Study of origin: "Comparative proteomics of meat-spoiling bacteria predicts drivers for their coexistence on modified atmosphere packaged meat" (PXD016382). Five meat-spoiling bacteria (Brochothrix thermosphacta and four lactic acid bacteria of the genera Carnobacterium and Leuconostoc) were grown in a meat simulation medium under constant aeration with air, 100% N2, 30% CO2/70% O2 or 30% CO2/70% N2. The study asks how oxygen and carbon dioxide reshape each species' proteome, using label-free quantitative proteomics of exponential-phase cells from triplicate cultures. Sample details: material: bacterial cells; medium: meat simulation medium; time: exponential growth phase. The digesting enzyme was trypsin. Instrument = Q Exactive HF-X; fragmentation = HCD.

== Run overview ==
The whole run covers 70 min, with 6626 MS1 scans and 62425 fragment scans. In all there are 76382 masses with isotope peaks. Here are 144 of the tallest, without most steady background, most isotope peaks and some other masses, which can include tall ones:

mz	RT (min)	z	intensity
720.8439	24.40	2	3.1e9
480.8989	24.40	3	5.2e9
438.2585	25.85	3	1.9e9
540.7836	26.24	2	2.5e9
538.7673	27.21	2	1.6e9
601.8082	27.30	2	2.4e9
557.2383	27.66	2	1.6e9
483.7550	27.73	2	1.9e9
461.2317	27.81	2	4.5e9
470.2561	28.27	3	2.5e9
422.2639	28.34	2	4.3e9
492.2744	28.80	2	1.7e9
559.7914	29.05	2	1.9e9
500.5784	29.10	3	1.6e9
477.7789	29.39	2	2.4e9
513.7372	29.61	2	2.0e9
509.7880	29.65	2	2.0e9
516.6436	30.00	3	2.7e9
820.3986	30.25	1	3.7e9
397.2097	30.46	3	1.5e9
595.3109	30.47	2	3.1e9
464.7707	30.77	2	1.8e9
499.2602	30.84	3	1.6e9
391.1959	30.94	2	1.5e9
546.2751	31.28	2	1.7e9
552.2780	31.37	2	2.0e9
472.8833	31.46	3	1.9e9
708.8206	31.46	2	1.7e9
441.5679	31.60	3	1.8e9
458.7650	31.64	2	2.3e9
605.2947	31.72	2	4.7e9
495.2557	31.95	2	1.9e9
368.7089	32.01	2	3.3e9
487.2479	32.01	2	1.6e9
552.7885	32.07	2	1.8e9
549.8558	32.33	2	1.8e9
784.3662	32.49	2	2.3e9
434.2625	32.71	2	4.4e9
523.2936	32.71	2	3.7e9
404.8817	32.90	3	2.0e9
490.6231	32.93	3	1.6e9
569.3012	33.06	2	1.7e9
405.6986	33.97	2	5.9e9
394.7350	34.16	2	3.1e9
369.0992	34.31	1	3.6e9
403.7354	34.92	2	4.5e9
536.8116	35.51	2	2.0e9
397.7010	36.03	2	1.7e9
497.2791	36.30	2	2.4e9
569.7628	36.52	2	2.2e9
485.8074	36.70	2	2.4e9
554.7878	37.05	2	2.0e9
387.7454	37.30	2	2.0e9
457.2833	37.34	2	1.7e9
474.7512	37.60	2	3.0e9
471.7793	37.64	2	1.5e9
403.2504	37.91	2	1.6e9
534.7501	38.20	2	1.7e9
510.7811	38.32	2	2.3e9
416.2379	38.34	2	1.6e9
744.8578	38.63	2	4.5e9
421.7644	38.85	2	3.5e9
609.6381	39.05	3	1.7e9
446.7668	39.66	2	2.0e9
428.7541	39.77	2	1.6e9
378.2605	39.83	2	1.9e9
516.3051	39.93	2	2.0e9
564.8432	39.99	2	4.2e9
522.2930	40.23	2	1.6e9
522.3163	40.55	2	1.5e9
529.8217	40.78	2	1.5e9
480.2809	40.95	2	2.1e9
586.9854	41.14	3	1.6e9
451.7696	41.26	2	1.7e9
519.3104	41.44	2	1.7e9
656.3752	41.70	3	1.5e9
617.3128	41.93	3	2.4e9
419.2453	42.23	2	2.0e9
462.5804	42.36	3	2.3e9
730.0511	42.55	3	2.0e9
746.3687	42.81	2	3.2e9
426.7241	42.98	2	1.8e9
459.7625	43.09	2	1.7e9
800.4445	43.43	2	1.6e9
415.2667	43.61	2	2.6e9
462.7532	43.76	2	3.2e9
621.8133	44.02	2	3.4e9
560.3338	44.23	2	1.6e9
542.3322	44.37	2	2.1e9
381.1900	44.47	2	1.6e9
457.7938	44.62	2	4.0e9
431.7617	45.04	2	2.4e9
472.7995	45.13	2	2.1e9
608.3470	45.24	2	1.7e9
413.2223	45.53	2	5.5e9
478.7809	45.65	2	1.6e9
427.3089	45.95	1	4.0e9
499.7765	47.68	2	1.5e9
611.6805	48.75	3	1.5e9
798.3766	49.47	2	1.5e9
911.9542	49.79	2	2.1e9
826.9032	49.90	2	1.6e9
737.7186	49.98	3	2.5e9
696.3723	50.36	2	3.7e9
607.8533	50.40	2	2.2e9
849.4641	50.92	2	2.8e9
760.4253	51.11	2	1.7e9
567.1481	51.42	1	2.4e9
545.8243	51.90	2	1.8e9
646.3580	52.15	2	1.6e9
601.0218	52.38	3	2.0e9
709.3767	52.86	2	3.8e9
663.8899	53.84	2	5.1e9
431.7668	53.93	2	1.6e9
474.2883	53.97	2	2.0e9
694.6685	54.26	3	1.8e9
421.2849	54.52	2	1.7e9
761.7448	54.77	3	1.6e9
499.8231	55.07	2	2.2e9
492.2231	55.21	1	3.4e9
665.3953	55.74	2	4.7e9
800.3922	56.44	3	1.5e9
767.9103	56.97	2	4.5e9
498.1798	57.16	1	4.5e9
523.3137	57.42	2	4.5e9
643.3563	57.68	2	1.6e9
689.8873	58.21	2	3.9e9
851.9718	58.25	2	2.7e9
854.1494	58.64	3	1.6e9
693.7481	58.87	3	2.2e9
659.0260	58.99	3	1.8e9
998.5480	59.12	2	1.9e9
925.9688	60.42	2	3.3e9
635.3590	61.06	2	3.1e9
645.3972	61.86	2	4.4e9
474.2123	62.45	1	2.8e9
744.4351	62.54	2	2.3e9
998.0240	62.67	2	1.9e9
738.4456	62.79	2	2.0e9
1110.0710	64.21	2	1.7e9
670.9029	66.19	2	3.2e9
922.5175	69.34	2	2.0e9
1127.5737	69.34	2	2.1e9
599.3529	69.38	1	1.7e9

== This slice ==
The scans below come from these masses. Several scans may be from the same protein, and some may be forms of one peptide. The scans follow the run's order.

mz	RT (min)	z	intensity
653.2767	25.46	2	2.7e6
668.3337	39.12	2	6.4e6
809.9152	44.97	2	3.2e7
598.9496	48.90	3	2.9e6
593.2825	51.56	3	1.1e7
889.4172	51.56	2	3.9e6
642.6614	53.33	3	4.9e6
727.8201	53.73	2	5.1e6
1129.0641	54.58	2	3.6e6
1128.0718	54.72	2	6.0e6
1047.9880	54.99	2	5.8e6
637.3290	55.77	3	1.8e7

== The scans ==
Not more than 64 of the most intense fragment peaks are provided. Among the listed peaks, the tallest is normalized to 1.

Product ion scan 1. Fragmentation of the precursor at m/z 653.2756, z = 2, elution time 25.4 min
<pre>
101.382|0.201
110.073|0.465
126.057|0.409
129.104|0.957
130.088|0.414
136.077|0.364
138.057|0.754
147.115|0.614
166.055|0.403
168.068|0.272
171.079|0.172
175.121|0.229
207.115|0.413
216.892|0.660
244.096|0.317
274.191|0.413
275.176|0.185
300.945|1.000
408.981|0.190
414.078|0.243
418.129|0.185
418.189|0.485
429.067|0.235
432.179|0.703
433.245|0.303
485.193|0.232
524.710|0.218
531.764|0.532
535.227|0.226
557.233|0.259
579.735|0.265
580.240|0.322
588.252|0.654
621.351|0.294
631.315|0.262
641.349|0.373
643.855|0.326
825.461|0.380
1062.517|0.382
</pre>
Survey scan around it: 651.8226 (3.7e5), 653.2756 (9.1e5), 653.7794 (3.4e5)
ID: not identified

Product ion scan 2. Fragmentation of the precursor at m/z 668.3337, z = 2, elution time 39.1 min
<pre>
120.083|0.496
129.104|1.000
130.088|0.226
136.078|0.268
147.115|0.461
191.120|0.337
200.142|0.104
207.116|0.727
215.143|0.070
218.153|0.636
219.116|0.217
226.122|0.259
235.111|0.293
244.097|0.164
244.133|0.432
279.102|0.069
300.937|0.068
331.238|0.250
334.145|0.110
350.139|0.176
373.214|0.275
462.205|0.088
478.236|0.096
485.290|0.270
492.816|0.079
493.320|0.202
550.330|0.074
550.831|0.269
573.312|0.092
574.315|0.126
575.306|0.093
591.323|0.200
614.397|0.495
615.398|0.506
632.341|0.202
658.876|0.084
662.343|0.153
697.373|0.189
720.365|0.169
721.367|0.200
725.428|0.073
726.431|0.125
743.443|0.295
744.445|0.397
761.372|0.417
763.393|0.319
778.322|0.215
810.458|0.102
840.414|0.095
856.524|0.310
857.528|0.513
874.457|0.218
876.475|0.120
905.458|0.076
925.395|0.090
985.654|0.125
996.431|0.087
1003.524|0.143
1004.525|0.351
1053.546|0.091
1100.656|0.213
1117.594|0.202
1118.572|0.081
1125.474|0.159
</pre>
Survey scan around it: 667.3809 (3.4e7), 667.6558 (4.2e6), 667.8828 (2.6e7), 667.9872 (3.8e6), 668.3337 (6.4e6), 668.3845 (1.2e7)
ID: AFDQIEM(ox)PVNR (prob. 90%)
From: Pitrilysin family protein (RAK27_06500, A0AAW9K7N5)
Assignments:
485.290,y4
761.372,y6 +EM(ox)
874.457,y7 +I
219.116,b2 +AF
334.145,b3 +D
462.205,b4 +Q
697.373,y6-CH4SO
810.458,y7-CH4SO
1053.546,y9-CH4SO
191.120,a2
120.083,imm. F
Likely interfering peptide: AYDKLEPSVIAK/2 at m/z 667.38, with y1 147.115, y2 218.153, b2 235.111, y3 331.238, b3 350.139, b4 478.236, b5 591.323, y6 614.397, b6 720.365, y7 743.443, y8 856.524, b9 1003.524

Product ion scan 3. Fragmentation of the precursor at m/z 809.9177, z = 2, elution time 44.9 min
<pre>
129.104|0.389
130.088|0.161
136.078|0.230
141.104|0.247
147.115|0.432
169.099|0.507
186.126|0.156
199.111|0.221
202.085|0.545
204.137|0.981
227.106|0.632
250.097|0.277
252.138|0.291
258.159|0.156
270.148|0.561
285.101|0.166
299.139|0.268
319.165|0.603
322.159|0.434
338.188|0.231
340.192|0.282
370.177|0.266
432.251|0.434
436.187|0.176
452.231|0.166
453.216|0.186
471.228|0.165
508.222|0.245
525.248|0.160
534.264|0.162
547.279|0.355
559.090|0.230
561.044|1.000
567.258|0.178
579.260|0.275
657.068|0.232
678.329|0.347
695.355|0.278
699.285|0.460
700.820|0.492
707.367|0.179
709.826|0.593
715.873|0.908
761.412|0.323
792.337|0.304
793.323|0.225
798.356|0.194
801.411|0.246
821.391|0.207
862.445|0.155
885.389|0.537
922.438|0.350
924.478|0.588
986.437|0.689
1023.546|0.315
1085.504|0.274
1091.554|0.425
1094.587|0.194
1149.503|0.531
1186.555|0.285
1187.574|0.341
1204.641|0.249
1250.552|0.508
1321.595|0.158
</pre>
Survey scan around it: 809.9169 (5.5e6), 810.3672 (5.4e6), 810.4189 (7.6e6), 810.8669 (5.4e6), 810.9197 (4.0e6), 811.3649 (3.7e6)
ID: TSPELTQENLEMVK (prob. 90%)
From: Pitrilysin family protein (RAK27_06500, A0AAW9K7N5)
Assignments:
147.115,y1 +K
862.445,y7
1091.554,y9 +TQ
1204.641,y10 +L
715.873,y12++ +PE
129.104,y1-H2O
130.088,y1-NH3
Likely interfering peptide: SNPATYTSVFDDM(ox)R/2 at m/z 810.36, with b2 202.085, b3 299.139, y2 322.159, b4 370.177, b5 471.228, y5 699.285, y6 798.356, y7 885.389, y8 986.437, y9 1149.503, y10 1250.552, y11 1321.595

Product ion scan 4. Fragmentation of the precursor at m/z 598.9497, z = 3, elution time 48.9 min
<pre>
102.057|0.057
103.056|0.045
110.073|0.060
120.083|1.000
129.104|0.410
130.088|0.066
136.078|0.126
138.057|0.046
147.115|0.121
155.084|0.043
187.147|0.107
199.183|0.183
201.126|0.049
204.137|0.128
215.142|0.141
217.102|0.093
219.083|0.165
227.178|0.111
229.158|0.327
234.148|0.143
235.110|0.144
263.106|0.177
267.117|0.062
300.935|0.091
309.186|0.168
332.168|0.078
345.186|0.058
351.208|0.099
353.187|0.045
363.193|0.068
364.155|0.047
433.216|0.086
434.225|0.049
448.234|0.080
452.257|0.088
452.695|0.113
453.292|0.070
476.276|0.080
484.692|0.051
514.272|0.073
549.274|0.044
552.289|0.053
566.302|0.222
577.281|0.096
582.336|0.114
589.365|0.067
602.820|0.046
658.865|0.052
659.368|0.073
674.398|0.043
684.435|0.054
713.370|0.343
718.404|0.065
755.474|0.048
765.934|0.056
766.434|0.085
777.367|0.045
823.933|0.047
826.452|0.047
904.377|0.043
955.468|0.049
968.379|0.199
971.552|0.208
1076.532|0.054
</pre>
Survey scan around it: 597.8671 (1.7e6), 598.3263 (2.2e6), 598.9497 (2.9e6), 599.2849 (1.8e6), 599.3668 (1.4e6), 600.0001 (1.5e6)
ID: M(ox)FEKEDGDIFNTFGK via the M+1 peak (prob. 99%)
From: Pitrilysin family protein (RAK27_06500, A0AAW9K7N5)
Assignments:
147.115,y1 +K
204.137,y2 +G
351.208,y3 +F
452.257,y4 +T
566.302,y5 +N
713.370,y6 +F
826.452,y7 +I
968.379,b8
484.692,b8++
129.104,y1-H2O
130.088,y1-NH3
549.274,y5-NH3
904.377,b8-CH4SO
267.117,a2
577.281,p-CH4SO+++
433.216,internal GDIF
102.057,imm. E
120.083,imm. F

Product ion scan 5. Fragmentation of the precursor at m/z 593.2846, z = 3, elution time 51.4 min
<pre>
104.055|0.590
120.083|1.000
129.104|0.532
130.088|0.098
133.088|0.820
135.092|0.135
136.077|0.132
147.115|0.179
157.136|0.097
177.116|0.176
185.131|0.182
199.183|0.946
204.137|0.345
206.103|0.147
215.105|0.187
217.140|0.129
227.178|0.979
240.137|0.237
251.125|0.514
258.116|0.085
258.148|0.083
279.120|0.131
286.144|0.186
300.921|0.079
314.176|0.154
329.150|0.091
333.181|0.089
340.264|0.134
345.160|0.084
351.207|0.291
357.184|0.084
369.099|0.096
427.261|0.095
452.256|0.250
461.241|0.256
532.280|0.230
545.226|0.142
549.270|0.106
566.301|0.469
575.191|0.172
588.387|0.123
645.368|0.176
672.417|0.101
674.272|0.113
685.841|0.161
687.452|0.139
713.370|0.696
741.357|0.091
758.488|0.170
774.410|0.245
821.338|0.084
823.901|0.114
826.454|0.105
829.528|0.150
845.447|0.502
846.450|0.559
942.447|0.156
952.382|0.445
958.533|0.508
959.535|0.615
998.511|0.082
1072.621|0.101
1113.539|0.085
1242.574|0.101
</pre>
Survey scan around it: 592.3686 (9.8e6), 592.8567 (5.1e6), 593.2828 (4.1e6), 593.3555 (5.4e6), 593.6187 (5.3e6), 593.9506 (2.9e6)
ID: MFEKEDGDIFNTFGK (prob. 99%)
From: Pitrilysin family protein (RAK27_06500, A0AAW9K7N5)
Assignments:
147.115,y1 +K
204.137,y2 +G
351.207,y3 +F
452.256,y4 +T
566.301,y5 +N
713.370,y6 +F
357.184,y6++
826.454,y7 +I
998.511,y9 +GD
1113.539,y10 +D
1242.574,y11 +E
685.841,y12++ +K
823.901,y14++ +FE
279.120,b2 +MF
952.382,b8
129.104,y1-H2O
130.088,y1-NH3
549.270,y5-NH3
741.357,y13-H2O++
251.125,a2
286.144,internal GDI
104.055,imm. M
120.083,imm. F
Likely interfering peptide: ILIAEIAGAGEK/2 at m/z 592.86, with b2 227.178, y3 333.181, b3 340.264, y5 461.241, y6 532.280, y7 645.368, y8 774.410, y9 845.447, y10 958.533

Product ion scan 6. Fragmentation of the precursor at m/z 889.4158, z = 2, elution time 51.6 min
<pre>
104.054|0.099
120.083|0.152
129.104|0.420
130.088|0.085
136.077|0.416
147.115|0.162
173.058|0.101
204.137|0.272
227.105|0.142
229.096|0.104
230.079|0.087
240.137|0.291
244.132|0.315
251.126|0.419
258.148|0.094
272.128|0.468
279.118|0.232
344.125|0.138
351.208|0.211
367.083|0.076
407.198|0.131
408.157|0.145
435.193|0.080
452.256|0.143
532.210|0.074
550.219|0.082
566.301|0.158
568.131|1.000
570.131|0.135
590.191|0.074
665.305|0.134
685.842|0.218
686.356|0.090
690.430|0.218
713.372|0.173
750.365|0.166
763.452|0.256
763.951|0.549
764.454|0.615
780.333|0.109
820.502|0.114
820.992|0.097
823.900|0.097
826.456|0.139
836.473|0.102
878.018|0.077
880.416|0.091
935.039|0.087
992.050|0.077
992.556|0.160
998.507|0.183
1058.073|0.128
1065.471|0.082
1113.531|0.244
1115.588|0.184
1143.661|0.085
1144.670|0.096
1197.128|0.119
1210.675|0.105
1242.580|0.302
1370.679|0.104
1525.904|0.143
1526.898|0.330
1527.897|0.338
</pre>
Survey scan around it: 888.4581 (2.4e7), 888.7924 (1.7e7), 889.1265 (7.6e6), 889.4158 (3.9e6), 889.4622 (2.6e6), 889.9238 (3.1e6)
The same neutral mass as scan 5, at another charge and at about the same time. Shared peaks include that scan's y5, y6, y7, y9, y10, y11, y12++ and y14++.
ID: MFEKEDGDIFNTFGK (prob. 90%)
From: Pitrilysin family protein (RAK27_06500, A0AAW9K7N5)
Assignments:
147.115,y1 +K
204.137,y2 +G
351.208,y3 +F
452.256,y4 +T
566.301,y5 +N
713.372,y6 +F
826.456,y7 +I
998.507,y9 +GD
1113.531,y10 +D
1242.580,y11 +E
1370.679,y12 +K
685.842,y12++
750.365,y13++ +E
823.900,y14++ +F
279.118,b2 +MF
665.305,b5 +EKE
780.333,b6 +D
1065.471,b9 +GDI
129.104,y1-H2O
130.088,y1-NH3
251.126,a2
880.416,p-H2O++
104.054,imm. M
120.083,imm. F

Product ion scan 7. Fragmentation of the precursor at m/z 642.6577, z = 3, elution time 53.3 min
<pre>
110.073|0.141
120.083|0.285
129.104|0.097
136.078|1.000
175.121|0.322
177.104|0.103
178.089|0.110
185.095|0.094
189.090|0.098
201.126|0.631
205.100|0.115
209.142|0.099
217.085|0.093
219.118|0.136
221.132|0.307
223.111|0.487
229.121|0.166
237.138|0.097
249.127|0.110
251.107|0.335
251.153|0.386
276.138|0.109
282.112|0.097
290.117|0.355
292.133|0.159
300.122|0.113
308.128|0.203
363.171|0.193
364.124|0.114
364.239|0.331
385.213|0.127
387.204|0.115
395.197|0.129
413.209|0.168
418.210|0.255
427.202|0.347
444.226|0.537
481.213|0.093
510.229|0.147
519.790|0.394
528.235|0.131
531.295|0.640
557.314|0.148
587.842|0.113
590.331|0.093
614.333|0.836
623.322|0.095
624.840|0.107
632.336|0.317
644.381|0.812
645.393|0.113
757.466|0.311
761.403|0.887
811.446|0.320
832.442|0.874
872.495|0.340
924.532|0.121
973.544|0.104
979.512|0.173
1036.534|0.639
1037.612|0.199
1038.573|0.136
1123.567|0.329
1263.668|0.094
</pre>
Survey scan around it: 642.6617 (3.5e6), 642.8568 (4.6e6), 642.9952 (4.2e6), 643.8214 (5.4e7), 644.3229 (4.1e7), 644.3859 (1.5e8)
ID: SEM(ox)VTVPDGIAHFLEHK (prob. 85%)
From: Pitrilysin family protein (RAK27_06500, A0AAW9K7N5)
Assignments:
1263.668,y11
632.336,y11++
217.085,b2 +SE
364.124,b3 +M(ox)
129.104,y1-H2O
300.122,b3-CH4SO
189.090,a2
110.073,imm. H
120.083,imm. F

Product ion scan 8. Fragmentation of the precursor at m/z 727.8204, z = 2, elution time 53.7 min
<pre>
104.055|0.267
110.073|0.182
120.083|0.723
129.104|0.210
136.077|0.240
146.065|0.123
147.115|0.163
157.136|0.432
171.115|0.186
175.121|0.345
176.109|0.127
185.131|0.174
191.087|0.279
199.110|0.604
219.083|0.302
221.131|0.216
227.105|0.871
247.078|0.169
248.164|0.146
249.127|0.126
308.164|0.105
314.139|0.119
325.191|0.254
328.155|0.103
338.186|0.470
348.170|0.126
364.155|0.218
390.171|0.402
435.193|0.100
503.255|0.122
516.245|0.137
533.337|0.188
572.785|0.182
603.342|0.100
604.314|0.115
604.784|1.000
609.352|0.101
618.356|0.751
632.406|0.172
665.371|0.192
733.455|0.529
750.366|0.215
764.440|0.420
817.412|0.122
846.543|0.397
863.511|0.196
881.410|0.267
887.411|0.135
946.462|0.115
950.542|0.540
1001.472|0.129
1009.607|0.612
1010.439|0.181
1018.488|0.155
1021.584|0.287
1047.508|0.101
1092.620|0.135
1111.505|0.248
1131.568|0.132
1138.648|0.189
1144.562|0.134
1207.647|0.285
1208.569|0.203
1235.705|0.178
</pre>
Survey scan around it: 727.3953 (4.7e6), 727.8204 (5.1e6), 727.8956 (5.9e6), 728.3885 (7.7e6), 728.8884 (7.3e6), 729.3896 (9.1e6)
ID: MDPTEMM(ox)EWIR (prob. 95%)
From: Pitrilysin family protein (RAK27_06500, A0AAW9K7N5)
Assignments:
175.121,y1 +R
750.366,y5
881.410,y6 +M
1111.505,y8 +TE
1208.569,y9 +P
604.784,y9++
247.078,b2 +MD
817.412,y6-CH4SO
946.462,y7-CH4SO
1047.508,y8-CH4SO
1144.562,y9-CH4SO
572.785,y9-CH4SO++
219.083,a2
104.055,imm. M
Likely interfering peptide: FTDAASVVIVDYR/2 at m/z 728.38, with b2 249.127, y2 338.186, b3 364.155, b4 435.193, y5 665.371, y6 764.440, y7 863.511, y8 950.542, y9 1021.584, y10 1092.620, y11 1207.647

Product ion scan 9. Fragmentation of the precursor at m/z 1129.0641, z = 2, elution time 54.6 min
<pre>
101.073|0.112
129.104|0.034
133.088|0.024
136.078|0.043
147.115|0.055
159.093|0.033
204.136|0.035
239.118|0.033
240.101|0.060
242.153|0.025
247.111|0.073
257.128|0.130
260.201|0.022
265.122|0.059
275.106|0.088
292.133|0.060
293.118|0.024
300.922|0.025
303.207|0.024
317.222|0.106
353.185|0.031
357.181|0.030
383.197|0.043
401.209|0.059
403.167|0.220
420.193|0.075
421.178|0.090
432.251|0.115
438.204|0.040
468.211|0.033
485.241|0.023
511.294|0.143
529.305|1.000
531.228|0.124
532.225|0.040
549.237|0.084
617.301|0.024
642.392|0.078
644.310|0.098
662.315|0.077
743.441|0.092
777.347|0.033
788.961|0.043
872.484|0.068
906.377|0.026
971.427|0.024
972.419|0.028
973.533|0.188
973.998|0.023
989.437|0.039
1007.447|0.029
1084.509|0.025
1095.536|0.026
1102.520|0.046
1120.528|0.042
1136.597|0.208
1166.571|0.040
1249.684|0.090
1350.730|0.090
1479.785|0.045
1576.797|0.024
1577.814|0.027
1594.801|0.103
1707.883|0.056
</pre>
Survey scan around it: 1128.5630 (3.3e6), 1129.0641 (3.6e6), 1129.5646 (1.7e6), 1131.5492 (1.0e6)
ID: EYQQLDETLYTETLPN(deam)GLK via the M+1 peak (prob. 90%)
From: Pitrilysin family protein (RAK27_06500, A0AAW9K7N5)
Assignments:
147.115,y1 +K
260.201,y2 +L
317.222,y3 +G
432.251,y4 +N(deam)
529.305,y5 +P
642.392,y6 +L
743.441,y7 +T
872.484,y8 +E
973.533,y9 +T
1136.597,y10 +Y
1249.684,y11 +L
1350.730,y12 +T
1479.785,y13 +E
1594.801,y14 +D
1707.883,y15 +L
293.118,b2 +EY
421.178,b3 +Q
549.237,b4 +Q
662.315,b5 +L
777.347,b6 +D
1007.447,b8 +ET
1120.528,b9 +L
129.104,y1-H2O
1576.797,y14-H2O
973.998,y17-NH3++
275.106,b2-H2O
403.167,b3-H2O
531.228,b4-H2O
644.310,b5-H2O
989.437,b8-H2O
1102.520,b9-H2O
265.122,a2
242.153,internal QL
257.128,internal QQ
292.133,internal YQ
357.181,internal QLD
383.197,internal LPN(deam)G
420.193,internal YQQ
485.241,internal QQLD
101.073,imm. Q
136.078,imm. Y

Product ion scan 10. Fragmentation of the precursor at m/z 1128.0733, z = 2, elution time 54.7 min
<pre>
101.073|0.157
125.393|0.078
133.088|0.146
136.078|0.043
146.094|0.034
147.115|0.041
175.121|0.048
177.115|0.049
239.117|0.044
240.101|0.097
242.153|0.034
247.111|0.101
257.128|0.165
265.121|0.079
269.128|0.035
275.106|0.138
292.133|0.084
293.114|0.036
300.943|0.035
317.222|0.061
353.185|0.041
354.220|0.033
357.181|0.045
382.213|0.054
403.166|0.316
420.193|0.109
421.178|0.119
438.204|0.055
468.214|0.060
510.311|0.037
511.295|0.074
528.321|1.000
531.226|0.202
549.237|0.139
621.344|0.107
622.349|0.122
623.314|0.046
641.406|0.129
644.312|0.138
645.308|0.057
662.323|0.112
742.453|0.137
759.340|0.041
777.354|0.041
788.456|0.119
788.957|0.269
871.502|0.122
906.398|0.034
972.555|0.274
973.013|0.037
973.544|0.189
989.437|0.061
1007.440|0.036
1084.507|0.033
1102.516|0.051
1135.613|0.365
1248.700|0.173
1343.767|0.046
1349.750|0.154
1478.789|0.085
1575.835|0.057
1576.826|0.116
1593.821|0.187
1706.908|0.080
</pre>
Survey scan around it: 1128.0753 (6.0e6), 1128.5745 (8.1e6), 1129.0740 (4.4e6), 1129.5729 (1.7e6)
ID: EYQQLDETLYTETLPNGLK (prob. 99%)
From: Pitrilysin family protein (RAK27_06500, A0AAW9K7N5)
Assignments:
147.115,y1 +K
317.222,y3 +GL
528.321,y5 +PN
641.406,y6 +L
742.453,y7 +T
871.502,y8 +E
972.555,y9 +T
1135.613,y10 +Y
1248.700,y11 +L
1349.750,y12 +T
1478.789,y13 +E
1593.821,y14 +D
1706.908,y15 +L
293.114,b2 +EY
421.178,b3 +Q
549.237,b4 +Q
662.323,b5 +L
777.354,b6 +D
906.398,b7 +E
1007.440,b8 +T
511.295,y5-NH3
973.013,y17-H2O++
275.106,b2-H2O
403.166,b3-H2O
531.226,b4-H2O
644.312,b5-H2O
759.340,b6-H2O
989.437,b8-H2O
1102.516,b9-H2O
265.121,a2
242.153,internal QL
257.128,internal QQ
269.128,internal PNG
292.133,internal YQ
357.181,internal QLD
382.213,internal LPNG
420.193,internal YQQ
101.073,imm. Q
136.078,imm. Y

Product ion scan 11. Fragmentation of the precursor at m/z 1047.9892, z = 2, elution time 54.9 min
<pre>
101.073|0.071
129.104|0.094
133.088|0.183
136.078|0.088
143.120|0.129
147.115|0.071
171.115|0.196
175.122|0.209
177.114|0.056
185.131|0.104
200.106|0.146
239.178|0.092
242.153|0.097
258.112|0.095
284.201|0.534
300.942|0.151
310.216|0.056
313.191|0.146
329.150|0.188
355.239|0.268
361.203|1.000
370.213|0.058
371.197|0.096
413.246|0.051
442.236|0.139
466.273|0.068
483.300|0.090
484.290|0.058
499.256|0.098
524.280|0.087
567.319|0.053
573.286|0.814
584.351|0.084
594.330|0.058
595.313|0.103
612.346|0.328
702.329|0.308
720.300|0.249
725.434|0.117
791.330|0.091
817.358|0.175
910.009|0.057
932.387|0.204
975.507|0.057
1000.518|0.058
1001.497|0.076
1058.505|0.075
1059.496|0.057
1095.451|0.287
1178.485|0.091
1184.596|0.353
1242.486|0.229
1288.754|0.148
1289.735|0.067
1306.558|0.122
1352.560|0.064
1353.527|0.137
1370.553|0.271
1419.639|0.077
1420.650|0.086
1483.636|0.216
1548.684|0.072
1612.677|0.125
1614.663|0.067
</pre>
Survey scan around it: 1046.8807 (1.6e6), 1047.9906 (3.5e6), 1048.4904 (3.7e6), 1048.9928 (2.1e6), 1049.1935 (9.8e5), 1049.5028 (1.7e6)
ID: GIIAQEIQM(ox)YDDEPDWR (prob. 99%)
From: Pitrilysin family protein (RAK27_06500, A0AAW9K7N5)
Assignments:
175.122,y1 +R
361.203,y2 +W
573.286,y4 +PD
702.329,y5 +E
817.358,y6 +D
932.387,y7 +D
1095.451,y8 +Y
1242.486,y9 +M(ox)
1370.553,y10 +Q
1483.636,y11 +I
1612.677,y12 +E
171.115,b2 +GI
284.201,b3 +I
355.239,b4 +A
483.300,b5 +Q
612.346,b6 +E
725.434,b7 +I
1000.518,b9 +QM(ox)
1178.485,y9-CH4SO
1306.558,y10-CH4SO
1353.527,y10-NH3
1419.639,y11-CH4SO
1548.684,y12-CH4SO
466.273,b5-NH3
594.330,b6-H2O
595.313,b6-NH3
143.120,a2
584.351,a6
185.131,internal IA
200.106,internal AQ
242.153,internal IQ
258.112,internal QE
313.191,internal IAQ
329.150,internal AQE
371.197,internal QEI
442.236,internal IAQE
499.256,internal QEIQ
101.073,imm. Q
136.078,imm. Y
1420.650,y11-CH4SO M+1

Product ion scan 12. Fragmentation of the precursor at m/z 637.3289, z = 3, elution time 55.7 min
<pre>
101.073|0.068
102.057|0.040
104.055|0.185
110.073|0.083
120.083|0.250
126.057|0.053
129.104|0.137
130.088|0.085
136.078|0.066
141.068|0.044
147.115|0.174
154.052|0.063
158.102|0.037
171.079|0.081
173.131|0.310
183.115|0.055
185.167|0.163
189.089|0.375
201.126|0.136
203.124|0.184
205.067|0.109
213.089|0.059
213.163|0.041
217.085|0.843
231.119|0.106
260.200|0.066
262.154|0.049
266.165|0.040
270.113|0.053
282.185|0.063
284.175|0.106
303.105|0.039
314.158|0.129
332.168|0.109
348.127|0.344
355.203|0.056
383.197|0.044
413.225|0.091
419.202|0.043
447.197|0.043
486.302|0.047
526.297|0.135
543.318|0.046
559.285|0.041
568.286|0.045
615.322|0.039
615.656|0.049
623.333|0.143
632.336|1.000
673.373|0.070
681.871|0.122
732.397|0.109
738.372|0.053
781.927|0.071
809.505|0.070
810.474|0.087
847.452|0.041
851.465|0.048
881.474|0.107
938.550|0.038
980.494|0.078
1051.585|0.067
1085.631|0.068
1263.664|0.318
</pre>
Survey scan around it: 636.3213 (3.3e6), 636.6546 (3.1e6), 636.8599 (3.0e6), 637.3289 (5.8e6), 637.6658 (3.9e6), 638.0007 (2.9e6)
Compared with scan 7, this peptide measures about 15.99 Da lighter. Shared peaks include that scan's b2, y11 and y11++.
ID: SEMVTVPDGIAHFLEHK (prob. 99%)
From: Pitrilysin family protein (RAK27_06500, A0AAW9K7N5)
Assignments:
147.115,y1 +K
284.175,y2 +H
673.373,y5 +FLE
881.474,y7 +AH
1051.585,y9 +GI
1263.664,y11 +PD
632.336,y11++
681.871,y12++ +V
732.397,y13++ +T
781.927,y14++ +V
847.452,y15++ +M
217.085,b2 +SE
348.127,b3 +M
447.197,b4 +V
129.104,y1-H2O
130.088,y1-NH3
266.165,y2-H2O
623.333,y11-H2O++
189.089,a2
419.202,a4
173.131,internal VT-CO
183.115,internal VT-H2O
201.126,internal VT
203.124,internal MV-CO
213.089,internal PD
231.119,internal MV
270.113,internal PDG
314.158,internal MVT-H2O
332.168,internal MVT
383.197,internal PDGI
102.057,imm. E
104.055,imm. M
110.073,imm. H
120.083,imm. F

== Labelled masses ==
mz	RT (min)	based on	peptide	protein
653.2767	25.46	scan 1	unassigned	-
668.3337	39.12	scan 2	AFDQIEM(ox)PVNR	Pitrilysin family protein (A0AAW9K7N5)
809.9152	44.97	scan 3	TSPELTQENLEMVK	Pitrilysin family protein (A0AAW9K7N5)
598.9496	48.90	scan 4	M(ox)FEKEDGDIFNTFGK via the M+1 peak	Pitrilysin family protein (A0AAW9K7N5)
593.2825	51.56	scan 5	MFEKEDGDIFNTFGK	Pitrilysin family protein (A0AAW9K7N5)
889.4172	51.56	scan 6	MFEKEDGDIFNTFGK	Pitrilysin family protein (A0AAW9K7N5)
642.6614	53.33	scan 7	SEM(ox)VTVPDGIAHFLEHK	Pitrilysin family protein (A0AAW9K7N5)
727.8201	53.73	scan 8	MDPTEMM(ox)EWIR	Pitrilysin family protein (A0AAW9K7N5)
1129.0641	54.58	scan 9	EYQQLDETLYTETLPN(deam)GLK via the M+1 peak	Pitrilysin family protein (A0AAW9K7N5)
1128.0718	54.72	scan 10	EYQQLDETLYTETLPNGLK	Pitrilysin family protein (A0AAW9K7N5)
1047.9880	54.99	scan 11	GIIAQEIQM(ox)YDDEPDWR	Pitrilysin family protein (A0AAW9K7N5)
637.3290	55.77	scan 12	SEMVTVPDGIAHFLEHK	Pitrilysin family protein (A0AAW9K7N5)

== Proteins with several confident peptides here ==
- Scans 2, 3, 4, 5, 6, 7, 8, 9, 10, 11 and 12: 7 peptides of Pitrilysin family protein (RAK27_06500, A0AAW9K7N5). These scans cover residues 5-23, 56-87, 137-153, 208-218, 246-256 and 348-361 of its 433 residues.